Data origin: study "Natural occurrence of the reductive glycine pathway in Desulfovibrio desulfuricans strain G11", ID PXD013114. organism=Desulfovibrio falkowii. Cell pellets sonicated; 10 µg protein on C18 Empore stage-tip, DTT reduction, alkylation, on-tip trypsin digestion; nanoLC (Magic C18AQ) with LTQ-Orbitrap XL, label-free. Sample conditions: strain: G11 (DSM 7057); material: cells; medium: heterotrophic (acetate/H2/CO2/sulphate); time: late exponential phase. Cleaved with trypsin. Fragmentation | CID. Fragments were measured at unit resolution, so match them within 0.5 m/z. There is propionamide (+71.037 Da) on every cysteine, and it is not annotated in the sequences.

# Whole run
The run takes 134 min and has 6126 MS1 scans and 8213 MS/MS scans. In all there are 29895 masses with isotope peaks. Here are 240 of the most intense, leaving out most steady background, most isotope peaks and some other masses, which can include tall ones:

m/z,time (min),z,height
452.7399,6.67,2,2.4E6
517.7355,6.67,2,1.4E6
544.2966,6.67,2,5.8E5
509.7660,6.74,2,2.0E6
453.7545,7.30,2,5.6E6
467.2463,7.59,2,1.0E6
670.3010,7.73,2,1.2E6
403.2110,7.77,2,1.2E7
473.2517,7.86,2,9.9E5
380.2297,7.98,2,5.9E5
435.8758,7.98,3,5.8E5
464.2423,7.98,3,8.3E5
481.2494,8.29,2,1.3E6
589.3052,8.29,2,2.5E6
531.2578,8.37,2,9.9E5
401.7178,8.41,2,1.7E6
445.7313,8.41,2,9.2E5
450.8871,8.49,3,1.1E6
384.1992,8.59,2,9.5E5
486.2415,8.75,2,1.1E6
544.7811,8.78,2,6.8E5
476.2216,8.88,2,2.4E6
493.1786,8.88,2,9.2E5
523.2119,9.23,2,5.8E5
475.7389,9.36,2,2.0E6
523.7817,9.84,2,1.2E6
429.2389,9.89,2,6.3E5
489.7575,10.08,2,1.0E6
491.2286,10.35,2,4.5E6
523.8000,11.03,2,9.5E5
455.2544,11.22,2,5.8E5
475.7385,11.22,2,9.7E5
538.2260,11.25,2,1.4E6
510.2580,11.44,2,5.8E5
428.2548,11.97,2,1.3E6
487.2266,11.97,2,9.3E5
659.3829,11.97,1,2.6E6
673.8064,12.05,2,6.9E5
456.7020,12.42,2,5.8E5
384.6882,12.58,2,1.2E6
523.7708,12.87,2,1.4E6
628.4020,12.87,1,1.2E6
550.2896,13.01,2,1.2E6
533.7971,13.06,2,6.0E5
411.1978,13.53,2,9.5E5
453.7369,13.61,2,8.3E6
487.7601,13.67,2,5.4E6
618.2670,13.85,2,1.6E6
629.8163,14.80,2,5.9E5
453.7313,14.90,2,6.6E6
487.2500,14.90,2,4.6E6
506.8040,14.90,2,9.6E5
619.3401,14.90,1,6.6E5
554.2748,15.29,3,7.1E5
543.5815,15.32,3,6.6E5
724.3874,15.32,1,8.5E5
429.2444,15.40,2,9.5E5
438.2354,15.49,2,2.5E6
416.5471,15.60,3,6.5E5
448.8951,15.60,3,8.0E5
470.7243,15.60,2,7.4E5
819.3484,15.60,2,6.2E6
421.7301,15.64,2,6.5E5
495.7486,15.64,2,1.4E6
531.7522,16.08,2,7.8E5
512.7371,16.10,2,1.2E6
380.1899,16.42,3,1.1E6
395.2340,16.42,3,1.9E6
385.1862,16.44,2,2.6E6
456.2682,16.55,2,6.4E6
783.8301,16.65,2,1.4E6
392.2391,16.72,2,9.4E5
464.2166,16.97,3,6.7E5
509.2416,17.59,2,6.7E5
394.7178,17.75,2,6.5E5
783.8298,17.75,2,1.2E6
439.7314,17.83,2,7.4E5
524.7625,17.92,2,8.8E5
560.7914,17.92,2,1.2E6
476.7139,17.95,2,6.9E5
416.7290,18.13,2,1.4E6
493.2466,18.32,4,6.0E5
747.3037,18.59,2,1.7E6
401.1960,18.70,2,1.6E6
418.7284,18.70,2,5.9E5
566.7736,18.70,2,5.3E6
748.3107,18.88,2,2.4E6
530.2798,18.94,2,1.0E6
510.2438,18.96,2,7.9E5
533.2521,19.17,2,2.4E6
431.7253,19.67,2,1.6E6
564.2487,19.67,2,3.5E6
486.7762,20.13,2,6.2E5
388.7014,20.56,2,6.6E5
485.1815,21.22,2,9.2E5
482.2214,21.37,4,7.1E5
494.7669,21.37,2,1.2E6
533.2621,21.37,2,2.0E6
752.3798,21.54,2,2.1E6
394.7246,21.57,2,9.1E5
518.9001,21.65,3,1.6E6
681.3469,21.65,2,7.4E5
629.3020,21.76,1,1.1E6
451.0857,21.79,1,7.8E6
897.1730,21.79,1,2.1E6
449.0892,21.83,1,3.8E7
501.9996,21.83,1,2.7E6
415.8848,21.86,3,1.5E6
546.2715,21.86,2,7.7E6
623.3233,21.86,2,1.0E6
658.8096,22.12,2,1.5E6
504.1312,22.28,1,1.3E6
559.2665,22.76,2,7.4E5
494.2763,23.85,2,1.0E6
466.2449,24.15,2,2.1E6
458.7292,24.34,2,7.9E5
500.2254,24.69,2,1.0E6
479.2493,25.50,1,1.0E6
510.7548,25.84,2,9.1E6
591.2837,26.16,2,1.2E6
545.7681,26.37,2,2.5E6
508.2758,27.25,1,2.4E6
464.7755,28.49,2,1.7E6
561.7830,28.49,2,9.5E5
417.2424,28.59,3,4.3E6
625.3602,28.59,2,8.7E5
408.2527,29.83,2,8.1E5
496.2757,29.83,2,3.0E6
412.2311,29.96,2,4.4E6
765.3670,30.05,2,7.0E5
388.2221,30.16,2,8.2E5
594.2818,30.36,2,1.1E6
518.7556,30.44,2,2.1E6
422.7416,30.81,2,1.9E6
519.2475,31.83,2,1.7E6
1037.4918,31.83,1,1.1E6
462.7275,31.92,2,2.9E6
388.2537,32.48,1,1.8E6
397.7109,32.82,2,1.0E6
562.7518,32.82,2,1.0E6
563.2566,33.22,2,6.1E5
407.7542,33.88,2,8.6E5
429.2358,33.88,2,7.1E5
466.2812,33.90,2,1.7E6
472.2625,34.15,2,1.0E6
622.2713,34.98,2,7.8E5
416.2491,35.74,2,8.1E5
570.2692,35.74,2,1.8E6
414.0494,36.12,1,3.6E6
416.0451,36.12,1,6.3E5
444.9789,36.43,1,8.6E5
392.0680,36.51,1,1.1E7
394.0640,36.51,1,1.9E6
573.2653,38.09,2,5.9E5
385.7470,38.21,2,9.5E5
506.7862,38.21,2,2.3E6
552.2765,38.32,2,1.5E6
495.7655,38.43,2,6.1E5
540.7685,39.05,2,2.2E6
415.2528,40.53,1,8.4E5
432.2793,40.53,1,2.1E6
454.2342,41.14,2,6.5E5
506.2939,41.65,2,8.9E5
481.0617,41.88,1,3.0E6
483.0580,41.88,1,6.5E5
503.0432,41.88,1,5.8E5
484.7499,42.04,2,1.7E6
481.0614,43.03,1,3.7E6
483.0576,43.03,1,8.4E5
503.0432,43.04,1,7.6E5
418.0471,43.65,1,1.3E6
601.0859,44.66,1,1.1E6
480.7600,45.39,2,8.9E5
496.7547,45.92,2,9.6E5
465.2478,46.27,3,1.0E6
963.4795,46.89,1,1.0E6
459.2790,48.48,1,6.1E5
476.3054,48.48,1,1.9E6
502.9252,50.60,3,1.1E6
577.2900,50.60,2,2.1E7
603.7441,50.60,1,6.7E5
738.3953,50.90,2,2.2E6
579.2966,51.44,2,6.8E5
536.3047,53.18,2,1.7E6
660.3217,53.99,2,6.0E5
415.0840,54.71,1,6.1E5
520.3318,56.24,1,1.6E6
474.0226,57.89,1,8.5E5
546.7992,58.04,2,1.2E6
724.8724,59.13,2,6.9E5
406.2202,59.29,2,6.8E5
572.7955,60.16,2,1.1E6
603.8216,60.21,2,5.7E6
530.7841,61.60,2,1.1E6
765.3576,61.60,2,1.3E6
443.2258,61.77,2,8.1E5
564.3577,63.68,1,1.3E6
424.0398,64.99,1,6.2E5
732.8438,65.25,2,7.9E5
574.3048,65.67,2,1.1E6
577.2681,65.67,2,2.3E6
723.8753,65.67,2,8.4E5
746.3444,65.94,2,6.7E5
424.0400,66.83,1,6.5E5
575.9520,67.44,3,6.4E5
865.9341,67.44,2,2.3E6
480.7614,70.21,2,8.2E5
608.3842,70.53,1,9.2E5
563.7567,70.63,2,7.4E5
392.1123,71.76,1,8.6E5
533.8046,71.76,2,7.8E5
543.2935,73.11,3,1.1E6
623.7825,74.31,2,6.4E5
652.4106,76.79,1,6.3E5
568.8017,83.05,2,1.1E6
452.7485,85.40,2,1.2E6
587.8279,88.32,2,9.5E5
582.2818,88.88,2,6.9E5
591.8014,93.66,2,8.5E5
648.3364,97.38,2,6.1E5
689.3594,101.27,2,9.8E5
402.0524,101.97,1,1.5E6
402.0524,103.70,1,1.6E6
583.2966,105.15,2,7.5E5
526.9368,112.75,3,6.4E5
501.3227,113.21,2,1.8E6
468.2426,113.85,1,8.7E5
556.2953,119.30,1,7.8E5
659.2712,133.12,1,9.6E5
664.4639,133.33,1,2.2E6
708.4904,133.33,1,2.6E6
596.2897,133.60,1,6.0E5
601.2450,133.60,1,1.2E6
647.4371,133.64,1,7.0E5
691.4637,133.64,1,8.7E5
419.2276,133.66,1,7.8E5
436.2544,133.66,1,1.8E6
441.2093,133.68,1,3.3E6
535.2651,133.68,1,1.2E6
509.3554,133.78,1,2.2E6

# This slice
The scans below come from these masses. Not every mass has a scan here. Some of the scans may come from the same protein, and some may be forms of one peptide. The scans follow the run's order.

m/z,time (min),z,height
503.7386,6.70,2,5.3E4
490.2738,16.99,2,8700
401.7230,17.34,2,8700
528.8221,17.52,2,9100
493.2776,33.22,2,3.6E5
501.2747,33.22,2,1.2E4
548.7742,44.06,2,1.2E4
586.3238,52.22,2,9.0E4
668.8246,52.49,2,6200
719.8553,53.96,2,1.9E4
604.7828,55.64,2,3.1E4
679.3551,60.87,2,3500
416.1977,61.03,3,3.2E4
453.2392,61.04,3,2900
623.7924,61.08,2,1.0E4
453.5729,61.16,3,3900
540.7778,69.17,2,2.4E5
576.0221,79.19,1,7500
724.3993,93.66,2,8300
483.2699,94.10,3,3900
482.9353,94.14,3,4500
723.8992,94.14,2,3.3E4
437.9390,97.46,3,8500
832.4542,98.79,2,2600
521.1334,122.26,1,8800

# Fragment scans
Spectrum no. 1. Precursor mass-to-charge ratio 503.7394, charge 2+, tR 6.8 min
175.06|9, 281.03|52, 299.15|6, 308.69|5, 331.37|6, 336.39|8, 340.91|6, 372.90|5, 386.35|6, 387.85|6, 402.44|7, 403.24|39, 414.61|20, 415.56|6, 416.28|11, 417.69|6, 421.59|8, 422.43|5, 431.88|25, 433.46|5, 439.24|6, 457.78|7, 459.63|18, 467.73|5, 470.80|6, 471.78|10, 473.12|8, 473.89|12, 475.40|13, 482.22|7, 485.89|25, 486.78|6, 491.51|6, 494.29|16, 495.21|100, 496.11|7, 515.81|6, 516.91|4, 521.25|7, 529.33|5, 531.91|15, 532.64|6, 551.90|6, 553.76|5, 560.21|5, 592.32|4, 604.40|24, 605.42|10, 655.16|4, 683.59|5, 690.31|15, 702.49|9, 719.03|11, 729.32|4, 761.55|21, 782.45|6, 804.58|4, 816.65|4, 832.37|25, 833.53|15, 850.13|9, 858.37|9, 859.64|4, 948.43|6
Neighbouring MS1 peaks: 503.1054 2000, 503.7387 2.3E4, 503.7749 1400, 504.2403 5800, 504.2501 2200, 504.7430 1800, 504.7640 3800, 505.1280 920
Matches:
- RMDETGAAR | near certain
Peak identities:
y1 175.06
y5 475.40
y6 604.40
b3 403.24
b6 690.31
b7 761.55
b8 832.37
y3-H2O 299.15
prec-H2O²⁺ 495.21
y6 M+1 605.42
b8 M+1 833.53

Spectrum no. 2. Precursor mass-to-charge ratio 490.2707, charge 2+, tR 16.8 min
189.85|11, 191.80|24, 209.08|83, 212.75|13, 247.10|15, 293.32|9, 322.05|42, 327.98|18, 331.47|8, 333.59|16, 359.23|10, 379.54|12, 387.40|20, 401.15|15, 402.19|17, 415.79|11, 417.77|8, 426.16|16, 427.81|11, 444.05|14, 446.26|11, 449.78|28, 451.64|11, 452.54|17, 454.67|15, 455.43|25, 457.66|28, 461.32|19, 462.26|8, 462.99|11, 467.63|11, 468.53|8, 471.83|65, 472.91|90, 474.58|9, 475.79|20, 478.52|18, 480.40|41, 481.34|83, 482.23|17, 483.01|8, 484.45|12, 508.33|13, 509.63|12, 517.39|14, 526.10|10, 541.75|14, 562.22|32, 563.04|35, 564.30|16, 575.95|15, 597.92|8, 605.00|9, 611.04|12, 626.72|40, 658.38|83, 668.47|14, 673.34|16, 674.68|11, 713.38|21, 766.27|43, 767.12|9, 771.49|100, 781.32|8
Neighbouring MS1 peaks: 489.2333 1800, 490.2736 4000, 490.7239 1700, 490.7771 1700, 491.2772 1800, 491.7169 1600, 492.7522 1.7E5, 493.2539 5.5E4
Matches:
- AHLGALQNR | long shot
Peak identities:
y6 658.38
y7 771.49
b2 209.08
b3 322.05
b6 563.04
b7-H2O 673.34
prec-H2O²⁺ 481.34

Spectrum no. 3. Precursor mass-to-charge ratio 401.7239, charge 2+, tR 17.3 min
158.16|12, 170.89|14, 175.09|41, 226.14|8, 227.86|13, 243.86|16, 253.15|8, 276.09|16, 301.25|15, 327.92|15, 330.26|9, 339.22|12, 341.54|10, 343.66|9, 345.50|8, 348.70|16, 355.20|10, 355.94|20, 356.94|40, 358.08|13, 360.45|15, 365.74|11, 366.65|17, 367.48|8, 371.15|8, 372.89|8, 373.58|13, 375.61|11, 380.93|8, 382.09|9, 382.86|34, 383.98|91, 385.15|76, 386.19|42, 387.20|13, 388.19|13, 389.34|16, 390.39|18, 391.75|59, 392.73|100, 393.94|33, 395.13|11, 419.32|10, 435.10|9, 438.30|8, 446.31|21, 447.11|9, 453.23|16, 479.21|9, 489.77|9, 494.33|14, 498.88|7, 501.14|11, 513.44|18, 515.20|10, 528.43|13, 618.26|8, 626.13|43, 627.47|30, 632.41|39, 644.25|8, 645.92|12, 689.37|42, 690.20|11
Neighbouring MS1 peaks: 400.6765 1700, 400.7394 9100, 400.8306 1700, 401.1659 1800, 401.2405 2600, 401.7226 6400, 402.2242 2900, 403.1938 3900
Matches:
- LGGEGLTR | near certain
Peak identities:
y1 175.09
y2 276.09
y3 389.34
y4 446.31
y6 632.41
y7 689.37
y3-H2O 371.15
b4-H2O 339.22
prec-H2O²⁺ 392.73
y7 M+1 690.20

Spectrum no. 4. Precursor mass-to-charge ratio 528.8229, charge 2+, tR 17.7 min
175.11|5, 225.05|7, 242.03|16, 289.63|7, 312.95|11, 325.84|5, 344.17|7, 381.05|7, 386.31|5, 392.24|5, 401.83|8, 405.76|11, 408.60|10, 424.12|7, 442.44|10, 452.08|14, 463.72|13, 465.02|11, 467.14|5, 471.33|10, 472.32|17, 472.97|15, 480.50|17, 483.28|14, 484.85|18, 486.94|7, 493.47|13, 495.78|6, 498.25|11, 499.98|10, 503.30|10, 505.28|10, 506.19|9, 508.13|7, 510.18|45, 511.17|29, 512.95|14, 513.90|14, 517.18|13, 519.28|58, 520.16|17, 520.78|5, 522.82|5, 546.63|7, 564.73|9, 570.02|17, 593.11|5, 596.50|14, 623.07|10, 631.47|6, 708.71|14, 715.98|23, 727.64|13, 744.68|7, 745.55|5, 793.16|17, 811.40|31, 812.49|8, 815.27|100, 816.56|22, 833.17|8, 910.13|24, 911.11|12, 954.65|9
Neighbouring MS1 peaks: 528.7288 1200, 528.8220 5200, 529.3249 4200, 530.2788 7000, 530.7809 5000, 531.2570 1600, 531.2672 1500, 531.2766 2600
Matches:
- IQALQKEVK | very likely
Peak identities:
y4 503.30
y7 815.27
y8²⁺ 472.32
b2 242.03
b3 312.95
b7 811.40
b2-NH3 225.05
b7 M+1 812.49

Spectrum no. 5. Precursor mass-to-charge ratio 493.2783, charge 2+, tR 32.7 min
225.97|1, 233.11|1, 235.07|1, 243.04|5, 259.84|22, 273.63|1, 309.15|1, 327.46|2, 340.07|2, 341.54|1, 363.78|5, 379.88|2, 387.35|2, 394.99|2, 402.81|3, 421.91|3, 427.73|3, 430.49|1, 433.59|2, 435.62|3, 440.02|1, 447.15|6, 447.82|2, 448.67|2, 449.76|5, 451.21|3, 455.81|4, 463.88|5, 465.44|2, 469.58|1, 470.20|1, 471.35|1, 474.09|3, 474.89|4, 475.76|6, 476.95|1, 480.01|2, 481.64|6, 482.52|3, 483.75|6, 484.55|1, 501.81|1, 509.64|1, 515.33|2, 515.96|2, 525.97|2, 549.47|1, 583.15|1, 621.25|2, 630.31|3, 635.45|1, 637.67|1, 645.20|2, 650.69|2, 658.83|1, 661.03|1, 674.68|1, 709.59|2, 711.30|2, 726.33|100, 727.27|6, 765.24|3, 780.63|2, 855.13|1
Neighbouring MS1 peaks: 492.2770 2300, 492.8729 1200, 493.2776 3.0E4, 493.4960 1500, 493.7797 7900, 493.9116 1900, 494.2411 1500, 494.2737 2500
Matches:
- MQPLLQQK | very likely
Peak identities:
y3 402.81
y4 515.96
y6 726.33
y7²⁺ 427.73
b2 259.84
y6 M+1 727.27

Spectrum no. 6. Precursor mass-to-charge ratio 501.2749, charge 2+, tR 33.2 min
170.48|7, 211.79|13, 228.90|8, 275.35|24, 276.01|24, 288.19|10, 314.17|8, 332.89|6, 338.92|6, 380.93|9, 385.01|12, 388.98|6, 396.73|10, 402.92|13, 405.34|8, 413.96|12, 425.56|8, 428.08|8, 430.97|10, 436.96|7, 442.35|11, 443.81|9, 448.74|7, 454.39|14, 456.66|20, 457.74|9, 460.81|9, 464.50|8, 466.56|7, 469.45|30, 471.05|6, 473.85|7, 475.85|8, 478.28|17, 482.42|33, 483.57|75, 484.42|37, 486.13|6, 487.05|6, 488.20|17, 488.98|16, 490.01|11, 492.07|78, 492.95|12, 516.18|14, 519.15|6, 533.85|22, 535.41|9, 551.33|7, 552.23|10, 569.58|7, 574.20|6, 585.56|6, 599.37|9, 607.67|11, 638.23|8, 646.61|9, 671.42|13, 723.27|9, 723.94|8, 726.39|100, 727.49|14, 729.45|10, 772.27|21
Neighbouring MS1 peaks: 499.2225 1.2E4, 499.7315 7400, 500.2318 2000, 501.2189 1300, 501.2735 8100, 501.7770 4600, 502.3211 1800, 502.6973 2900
Against scan 5, this peptide measures about 15.99 Da heavier. Shared peaks include that scan's y4 and y6. Moved by the same mass: that scan's b2 to 276.01.
Matches:
- M[+15.9949]QPLLQQK | near certain
Peak identities:
y4 516.18
y6 726.39
b2 276.01
b4 486.13
b5 599.37
prec-H2O²⁺ 492.07
y6 M+1 727.49

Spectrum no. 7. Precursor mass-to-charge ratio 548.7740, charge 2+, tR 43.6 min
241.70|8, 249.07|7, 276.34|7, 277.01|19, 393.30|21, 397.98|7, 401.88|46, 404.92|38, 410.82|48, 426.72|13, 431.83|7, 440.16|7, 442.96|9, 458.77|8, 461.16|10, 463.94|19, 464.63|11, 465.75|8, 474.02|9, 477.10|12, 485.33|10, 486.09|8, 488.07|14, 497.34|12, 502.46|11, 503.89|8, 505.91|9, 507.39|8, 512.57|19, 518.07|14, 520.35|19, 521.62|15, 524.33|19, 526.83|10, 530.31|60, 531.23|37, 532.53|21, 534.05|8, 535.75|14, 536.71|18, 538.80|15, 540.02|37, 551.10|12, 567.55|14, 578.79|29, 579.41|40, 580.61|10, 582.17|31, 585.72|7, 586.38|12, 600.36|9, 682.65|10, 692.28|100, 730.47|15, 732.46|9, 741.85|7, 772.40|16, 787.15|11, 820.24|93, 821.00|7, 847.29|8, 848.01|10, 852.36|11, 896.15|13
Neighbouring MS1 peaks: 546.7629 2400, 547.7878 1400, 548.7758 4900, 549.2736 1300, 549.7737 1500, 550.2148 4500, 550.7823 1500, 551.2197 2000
Matches:
- LYQLDAAM[+15.9949]R | near certain
Peak identities:
y4 463.94
y5 579.41
y6 692.28
y7 820.24
y7²⁺ 410.82
b2 277.01
b3 404.92
b4 518.07
a2 249.07
prec-H2O²⁺ 540.02
y5 M+1 580.61

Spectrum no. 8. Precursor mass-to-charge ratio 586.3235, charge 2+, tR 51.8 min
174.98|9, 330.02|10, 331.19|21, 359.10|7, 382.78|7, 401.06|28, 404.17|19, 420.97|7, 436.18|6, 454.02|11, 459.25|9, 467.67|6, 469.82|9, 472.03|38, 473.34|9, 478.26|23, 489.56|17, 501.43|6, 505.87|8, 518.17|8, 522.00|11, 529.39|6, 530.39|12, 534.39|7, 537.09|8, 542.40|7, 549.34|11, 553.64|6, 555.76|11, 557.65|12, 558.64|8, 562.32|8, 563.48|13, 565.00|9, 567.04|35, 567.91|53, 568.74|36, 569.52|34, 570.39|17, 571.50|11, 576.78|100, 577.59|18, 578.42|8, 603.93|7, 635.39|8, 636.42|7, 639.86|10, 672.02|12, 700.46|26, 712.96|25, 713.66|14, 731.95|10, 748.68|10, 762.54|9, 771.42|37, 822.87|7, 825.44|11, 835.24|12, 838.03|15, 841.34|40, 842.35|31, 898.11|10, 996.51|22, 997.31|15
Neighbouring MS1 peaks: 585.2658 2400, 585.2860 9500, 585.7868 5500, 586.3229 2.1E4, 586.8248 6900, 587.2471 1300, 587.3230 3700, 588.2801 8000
Matches:
- TDIAALQQGVR | near certain
Peak identities:
y1 174.98
y3 331.19
y4 459.25
y6 700.46
y7 771.42
y8 842.35
y9²⁺ 478.26
b3 330.02
b4 401.06
b5 472.03
b8 841.34
y8-NH3 825.44
b5-H2O 454.02

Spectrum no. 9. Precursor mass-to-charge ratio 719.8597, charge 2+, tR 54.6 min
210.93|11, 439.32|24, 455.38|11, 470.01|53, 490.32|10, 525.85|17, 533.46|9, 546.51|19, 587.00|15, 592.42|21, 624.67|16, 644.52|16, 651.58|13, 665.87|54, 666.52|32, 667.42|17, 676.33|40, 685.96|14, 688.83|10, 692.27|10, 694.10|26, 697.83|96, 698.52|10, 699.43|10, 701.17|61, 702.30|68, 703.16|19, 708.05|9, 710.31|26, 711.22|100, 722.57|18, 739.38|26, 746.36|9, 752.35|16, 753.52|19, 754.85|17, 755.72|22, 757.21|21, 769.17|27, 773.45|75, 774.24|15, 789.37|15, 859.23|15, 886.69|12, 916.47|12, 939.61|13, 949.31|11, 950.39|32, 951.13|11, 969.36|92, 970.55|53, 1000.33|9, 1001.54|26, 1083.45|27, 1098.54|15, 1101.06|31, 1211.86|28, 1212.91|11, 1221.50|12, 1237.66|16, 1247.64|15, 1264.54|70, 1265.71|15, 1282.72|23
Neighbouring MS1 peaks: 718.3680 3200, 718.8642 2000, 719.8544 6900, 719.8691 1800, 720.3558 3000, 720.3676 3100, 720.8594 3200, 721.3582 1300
Matches:
- ARLECEINTYR | near certain
Peak identities:
y3 439.32
y5 666.52
y7 969.36
y8 1098.54
b4 470.01
b6 773.45
b8 1000.33
b10 1264.54
b2-NH3 210.93
b9-H2O 1083.45
prec-H2O²⁺ 711.22
y5 M+1 667.42
y7 M+1 970.55
b10 M+1 1265.71

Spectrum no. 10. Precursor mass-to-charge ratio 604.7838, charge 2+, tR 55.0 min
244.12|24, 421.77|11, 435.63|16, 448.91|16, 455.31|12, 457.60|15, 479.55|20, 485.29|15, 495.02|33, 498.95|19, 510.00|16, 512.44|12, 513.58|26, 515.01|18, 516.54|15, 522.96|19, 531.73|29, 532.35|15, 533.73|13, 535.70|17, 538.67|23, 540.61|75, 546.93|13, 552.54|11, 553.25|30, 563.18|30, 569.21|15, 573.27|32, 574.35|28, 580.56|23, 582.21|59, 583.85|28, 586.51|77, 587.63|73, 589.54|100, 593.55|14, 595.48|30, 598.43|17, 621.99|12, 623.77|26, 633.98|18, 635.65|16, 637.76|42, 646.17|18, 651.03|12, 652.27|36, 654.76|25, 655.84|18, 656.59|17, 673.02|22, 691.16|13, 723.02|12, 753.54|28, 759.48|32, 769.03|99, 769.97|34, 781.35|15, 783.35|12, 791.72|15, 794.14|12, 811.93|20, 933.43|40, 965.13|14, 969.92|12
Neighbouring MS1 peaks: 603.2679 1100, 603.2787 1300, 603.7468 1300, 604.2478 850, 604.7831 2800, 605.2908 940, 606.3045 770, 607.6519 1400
Matches:
- GAFCIESDAPK | very likely
Peak identities:
y2 244.12
y6 646.17
y7 759.48
y8 933.43
y9²⁺ 540.61
b5 563.18

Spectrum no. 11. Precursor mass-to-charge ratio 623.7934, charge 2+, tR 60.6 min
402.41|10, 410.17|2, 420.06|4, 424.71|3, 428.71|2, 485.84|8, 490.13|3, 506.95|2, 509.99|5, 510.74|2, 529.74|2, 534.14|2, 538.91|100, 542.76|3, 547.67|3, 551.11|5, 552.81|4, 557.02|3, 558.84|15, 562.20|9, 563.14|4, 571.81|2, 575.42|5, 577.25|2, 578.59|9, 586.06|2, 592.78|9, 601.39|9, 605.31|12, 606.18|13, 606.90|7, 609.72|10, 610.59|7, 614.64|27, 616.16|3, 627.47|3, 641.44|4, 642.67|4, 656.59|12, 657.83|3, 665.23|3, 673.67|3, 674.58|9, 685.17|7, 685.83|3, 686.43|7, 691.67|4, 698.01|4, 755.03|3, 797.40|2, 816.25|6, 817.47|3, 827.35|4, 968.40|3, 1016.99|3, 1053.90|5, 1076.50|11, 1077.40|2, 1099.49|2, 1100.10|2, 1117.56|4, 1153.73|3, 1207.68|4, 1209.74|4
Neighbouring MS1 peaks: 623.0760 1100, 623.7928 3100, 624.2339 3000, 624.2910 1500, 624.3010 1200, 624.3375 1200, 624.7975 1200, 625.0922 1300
Matches:
- GLPYMGAHGMGR | near certain
Peak identities:
y4 420.06
y7 685.17
y8 816.25
y10 1076.50
y10²⁺ 538.91
b5 562.20
b8 827.35
b6-H2O 601.39
a5 534.14
prec-H2O²⁺ 614.64
b5 M+1 563.14
y10 M+1 1077.40

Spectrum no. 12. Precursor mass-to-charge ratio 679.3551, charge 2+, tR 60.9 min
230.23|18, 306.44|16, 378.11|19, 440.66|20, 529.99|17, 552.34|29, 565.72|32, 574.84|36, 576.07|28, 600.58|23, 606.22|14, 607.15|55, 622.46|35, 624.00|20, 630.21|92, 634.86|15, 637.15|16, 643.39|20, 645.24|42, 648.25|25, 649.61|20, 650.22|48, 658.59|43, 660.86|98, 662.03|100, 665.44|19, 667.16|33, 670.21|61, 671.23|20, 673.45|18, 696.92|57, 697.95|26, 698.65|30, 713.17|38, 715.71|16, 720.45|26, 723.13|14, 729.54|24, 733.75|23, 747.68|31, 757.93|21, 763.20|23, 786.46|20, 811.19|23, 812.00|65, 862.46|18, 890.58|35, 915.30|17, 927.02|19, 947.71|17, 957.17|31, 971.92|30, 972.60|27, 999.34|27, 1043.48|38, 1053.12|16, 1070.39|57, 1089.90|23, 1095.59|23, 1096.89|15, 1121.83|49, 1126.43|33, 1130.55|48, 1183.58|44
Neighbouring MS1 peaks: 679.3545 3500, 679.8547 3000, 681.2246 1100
Matches:
- INSAADDAAGLAIR | near certain
Peak identities:
y6 600.58
y8 786.46
y10 972.60
y11 1043.48
y12 1130.55
y12²⁺ 565.72
b11 999.34
b12 1070.39
b13 1183.58
b9-H2O 811.19
prec-H2O²⁺ 670.21

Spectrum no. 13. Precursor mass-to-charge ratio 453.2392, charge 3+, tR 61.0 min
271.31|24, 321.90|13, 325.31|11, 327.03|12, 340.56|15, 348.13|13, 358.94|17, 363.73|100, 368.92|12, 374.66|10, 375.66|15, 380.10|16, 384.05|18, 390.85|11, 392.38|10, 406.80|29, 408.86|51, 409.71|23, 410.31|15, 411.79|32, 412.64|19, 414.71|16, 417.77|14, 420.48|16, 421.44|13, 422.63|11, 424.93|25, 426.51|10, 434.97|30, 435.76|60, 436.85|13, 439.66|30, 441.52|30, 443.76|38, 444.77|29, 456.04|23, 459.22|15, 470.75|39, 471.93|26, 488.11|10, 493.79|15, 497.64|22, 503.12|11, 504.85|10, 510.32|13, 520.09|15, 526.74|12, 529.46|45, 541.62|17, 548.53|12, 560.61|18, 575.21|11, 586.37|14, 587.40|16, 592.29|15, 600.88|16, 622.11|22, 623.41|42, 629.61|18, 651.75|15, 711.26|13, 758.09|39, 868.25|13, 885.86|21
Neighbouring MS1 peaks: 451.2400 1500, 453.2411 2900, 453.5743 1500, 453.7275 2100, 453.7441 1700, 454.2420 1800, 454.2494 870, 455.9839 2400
Matches:
- INSAADDAAGLAIR | very likely
Peak identities:
y3 358.94
y5 529.46
b8 758.09
b10²⁺ 443.76
b13²⁺ 592.29

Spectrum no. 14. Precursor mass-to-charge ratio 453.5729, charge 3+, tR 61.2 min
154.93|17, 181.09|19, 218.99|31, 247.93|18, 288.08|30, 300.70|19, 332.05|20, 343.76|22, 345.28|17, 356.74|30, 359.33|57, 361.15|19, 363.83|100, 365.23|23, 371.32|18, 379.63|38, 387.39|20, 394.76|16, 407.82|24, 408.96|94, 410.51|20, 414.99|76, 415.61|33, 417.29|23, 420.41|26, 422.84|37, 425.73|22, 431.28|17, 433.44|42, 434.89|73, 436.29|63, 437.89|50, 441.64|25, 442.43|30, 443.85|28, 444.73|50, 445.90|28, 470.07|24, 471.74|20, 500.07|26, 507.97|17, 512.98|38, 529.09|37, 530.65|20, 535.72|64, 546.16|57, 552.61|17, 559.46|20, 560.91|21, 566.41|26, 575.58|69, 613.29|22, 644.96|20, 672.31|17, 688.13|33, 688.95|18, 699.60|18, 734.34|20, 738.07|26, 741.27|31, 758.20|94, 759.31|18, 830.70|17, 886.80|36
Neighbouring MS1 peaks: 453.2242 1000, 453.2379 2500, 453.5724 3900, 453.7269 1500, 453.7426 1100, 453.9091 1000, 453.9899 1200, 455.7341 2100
Matches:
- INSAADDAAGLAIR with an M+1 precursor | likely
Peak identities:
y2 288.08
y3 359.33
y5 529.09
y6²⁺ 300.70
b8 758.20
b8²⁺ 379.63
b9²⁺ 414.99
b10²⁺ 443.85
b11²⁺ 500.07
b12²⁺ 535.72
b8 M+1 759.31

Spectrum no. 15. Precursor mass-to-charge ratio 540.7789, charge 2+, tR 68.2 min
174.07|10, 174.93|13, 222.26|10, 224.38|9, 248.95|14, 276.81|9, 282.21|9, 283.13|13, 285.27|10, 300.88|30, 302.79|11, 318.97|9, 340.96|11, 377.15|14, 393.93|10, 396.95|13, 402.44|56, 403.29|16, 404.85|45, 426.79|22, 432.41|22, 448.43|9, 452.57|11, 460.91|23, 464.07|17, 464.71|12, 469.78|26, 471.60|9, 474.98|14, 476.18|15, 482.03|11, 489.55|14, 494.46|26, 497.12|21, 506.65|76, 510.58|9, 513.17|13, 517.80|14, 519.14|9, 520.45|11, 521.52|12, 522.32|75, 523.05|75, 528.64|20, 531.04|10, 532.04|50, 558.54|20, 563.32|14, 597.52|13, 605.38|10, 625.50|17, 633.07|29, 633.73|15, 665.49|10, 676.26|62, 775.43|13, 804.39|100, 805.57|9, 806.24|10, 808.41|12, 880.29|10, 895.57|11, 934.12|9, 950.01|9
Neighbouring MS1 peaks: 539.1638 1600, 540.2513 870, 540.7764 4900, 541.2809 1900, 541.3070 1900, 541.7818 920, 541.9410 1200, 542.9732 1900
Compared with scan 7, this peptide measures about 15.99 Da lighter. The peaks in common include that scan's b3. Shifted by that mass, divided by the ion's charge: that scan's y5 to 563.32, y6 to 676.26, y7 to 804.39, y7²⁺ to 402.44.
Matches:
- LYQLDAAMR | near certain
Peak identities:
y1 174.93
y5 563.32
y5²⁺ 282.21
y6 676.26
y7 804.39
y7²⁺ 402.44
b3 404.85
b5 633.07
b7 775.43
a2 248.95
y3 or a3 377.15
prec-H2O²⁺ 532.04
y7 M+1 805.57

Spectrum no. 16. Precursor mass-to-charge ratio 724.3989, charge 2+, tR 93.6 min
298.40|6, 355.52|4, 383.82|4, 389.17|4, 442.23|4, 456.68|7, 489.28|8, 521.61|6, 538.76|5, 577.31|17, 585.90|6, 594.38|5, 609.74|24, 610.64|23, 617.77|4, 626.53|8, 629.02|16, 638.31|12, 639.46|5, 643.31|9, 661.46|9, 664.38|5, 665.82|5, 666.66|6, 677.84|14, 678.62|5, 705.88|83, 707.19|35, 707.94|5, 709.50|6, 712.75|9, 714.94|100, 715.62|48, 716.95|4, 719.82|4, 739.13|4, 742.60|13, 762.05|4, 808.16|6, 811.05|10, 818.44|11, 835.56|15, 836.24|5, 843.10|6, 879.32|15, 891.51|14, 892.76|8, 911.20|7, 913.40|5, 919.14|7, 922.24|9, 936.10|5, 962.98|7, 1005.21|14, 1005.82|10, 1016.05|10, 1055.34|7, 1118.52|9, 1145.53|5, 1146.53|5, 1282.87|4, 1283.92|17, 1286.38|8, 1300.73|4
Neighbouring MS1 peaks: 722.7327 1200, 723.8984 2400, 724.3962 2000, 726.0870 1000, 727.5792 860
Matches:
- QAEINALLYQGVK with an M+1 precursor | near certain
Peak identities:
y6 707.19
y8 891.51
y9 1005.21
y10 1118.52
b4 442.23
b8-NH3 836.24
prec-H2O²⁺ 714.94
prec-NH3²⁺ 715.62

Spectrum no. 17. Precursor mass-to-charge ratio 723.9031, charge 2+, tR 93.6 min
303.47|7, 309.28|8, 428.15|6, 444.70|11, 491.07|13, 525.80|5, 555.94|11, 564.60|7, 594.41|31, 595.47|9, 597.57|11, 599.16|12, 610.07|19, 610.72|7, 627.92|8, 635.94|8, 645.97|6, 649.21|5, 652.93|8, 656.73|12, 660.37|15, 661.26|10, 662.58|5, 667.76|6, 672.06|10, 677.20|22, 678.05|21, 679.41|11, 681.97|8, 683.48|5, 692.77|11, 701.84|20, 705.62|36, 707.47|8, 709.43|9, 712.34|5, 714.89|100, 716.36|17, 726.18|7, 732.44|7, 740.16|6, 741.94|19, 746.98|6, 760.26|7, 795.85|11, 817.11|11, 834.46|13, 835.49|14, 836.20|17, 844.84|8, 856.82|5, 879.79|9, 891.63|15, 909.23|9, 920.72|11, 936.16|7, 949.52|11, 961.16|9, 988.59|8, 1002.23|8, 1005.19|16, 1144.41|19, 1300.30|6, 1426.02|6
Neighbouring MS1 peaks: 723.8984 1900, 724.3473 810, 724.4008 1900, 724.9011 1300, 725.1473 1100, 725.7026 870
Matches:
- QAEINALLYQGVK | near certain
Peak identities:
y5 594.41
y6 707.47
y9 1005.19
b5 555.94
b7 740.16
b10 1144.41
b6-NH3 610.07
b8-NH3 836.20
a6 599.16
a7 712.34
prec-H2O²⁺ 714.89
y5 M+1 595.47

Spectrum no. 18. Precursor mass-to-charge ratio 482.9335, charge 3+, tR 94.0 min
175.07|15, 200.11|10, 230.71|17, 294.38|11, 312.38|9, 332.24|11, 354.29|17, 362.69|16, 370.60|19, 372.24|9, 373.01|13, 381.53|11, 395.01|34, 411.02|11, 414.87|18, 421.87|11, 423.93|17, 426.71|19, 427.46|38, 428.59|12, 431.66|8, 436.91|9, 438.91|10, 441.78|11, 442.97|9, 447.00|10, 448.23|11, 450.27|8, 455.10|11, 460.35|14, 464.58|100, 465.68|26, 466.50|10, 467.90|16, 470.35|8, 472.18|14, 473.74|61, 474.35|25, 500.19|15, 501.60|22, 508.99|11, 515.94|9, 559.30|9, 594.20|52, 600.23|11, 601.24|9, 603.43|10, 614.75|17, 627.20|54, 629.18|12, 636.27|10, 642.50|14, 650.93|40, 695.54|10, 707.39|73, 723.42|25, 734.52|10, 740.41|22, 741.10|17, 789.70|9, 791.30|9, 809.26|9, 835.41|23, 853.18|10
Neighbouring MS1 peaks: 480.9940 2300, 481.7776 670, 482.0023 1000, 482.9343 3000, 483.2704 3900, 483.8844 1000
The same neutral mass as scan 17, in a different charge state and at about the same time. Recurring here: that scan's b7, y5 and y6.
Matches:
- QAEINALLYQGVK | near certain
Peak identities:
y5 594.20
y6 707.39
y6²⁺ 354.29
y7²⁺ 411.02
b2 200.11
b6 627.20
b7 740.41
b7²⁺ 370.60
b8²⁺ 427.46
b9²⁺ 508.99
b12²⁺ 650.93

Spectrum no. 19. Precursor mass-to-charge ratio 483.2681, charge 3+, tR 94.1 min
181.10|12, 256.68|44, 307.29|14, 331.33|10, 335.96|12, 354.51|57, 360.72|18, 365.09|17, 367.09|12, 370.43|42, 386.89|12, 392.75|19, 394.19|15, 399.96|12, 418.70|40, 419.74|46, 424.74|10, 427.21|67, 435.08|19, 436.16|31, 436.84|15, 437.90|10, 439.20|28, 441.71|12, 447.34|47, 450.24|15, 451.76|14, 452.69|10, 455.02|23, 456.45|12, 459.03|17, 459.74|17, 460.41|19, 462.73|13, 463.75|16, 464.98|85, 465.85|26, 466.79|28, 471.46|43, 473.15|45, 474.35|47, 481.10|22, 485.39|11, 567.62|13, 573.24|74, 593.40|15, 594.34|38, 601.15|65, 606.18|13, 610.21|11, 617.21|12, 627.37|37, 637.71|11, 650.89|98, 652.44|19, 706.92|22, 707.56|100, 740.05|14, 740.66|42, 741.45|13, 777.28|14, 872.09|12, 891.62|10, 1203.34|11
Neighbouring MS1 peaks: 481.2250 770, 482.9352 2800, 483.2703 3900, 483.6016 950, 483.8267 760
Matches:
- QAEINALLYQGVK with an M+1 precursor | toss-up
Peak identities:
y5 594.34
y6 707.56
y6²⁺ 354.51
y8 891.62
b6 627.37
b7 740.66
b8²⁺ 427.21
b10²⁺ 573.24
b11²⁺ 601.15
b12²⁺ 650.89

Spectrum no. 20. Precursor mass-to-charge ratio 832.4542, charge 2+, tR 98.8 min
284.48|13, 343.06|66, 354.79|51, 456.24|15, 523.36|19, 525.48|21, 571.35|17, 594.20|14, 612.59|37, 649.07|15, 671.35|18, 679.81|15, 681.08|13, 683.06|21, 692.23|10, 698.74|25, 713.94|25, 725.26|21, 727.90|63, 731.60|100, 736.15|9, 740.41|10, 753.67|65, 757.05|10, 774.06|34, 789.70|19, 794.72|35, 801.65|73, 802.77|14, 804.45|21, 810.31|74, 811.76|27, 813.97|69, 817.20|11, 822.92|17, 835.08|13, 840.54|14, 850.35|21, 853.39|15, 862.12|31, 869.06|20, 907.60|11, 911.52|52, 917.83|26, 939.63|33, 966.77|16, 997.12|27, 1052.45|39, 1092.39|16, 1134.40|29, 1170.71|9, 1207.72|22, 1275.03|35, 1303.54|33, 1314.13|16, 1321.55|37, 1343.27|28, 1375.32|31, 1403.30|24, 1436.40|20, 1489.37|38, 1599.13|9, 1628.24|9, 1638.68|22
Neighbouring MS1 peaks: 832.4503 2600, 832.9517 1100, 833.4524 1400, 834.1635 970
Matches:
- SDPQALLDAPVTLPAR | near certain
Peak identities:
y3 343.06
y4 456.24
y7 753.67
y9 939.63
y10 1052.45
y13²⁺ 683.06
y14²⁺ 731.60
b7 725.26
b8 840.54
b9 911.52
b13 1321.55
b6-H2O 594.20

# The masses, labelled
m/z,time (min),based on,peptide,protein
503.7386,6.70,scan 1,RMDETGAAR,gcvPB
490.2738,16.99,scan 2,AHLGALQNR (only a guess),"Flagellin (A0ABQ0EBZ6), if the peptide is right"
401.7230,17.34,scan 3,LGGEGLTR,gcvPB
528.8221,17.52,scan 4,IQALQKEVK,Zinc resistance-associated protein (A0ABQ0E9H5)
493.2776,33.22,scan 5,MQPLLQQK,Zinc resistance-associated protein (A0ABQ0E9H5)
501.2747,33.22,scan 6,M[+15.9949]QPLLQQK,Zinc resistance-associated protein (A0ABQ0E9H5)
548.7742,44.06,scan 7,LYQLDAAM[+15.9949]R,Zinc resistance-associated protein (A0ABQ0E9H5)
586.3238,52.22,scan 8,TDIAALQQGVR,Flagellin (A0ABQ0EBZ6)
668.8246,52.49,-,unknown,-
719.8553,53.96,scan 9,ARLECEINTYR,-
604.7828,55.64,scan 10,GAFCIESDAPK,gcvPB
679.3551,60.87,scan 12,INSAADDAAGLAIR,Flagellin (A0ABQ0EBZ6)
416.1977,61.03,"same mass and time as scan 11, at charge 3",GLPYMGAHGMGR,Zinc resistance-associated protein (A0ABQ0E9H5)
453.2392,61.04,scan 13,INSAADDAAGLAIR,Flagellin (A0ABQ0EBZ6)
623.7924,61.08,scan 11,GLPYMGAHGMGR,Zinc resistance-associated protein (A0ABQ0E9H5)
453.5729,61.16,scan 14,INSAADDAAGLAIR with an M+1 precursor (uncertain),"Flagellin (A0ABQ0EBZ6), if the peptide is right"
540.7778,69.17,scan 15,LYQLDAAMR,Zinc resistance-associated protein (A0ABQ0E9H5)
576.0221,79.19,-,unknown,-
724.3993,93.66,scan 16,QAEINALLYQGVK with an M+1 precursor,Zinc resistance-associated protein (A0ABQ0E9H5)
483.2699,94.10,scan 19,QAEINALLYQGVK with an M+1 precursor (only a guess),"Zinc resistance-associated protein (A0ABQ0E9H5), if the peptide is right"
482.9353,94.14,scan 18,QAEINALLYQGVK,Zinc resistance-associated protein (A0ABQ0E9H5)
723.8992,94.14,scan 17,QAEINALLYQGVK,Zinc resistance-associated protein (A0ABQ0E9H5)
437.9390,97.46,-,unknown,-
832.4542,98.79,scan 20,SDPQALLDAPVTLPAR,gcvPB
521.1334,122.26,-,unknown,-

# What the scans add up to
- Scans 1, 3, 10 and 20: 4 peptides of glycine dehydrogenase (aminomethyl-transferring) (gcvPB, A0ABQ0E8X6). These scans cover residues 13-23, 343-350 and 449-473 of its 482 residues.
- Scans 4, 5, 6, 7, 11, 15, 16, 17 and 18: 5 peptides of Zinc resistance-associated protein (Defa_17690, A0ABQ0E9H5). These scans cover residues 62-69, 73-85, 91-99, 105-113 and 120-131 of its 176 residues. Scan 19 may belong here too.
- Scans 8, 12 and 13: 2 peptides of Flagellin (Defa_28210, A0ABQ0EBZ6). These scans cover residues 36-49 and 54-64 of its 295 residues. Scans 2 and 14 may belong here too.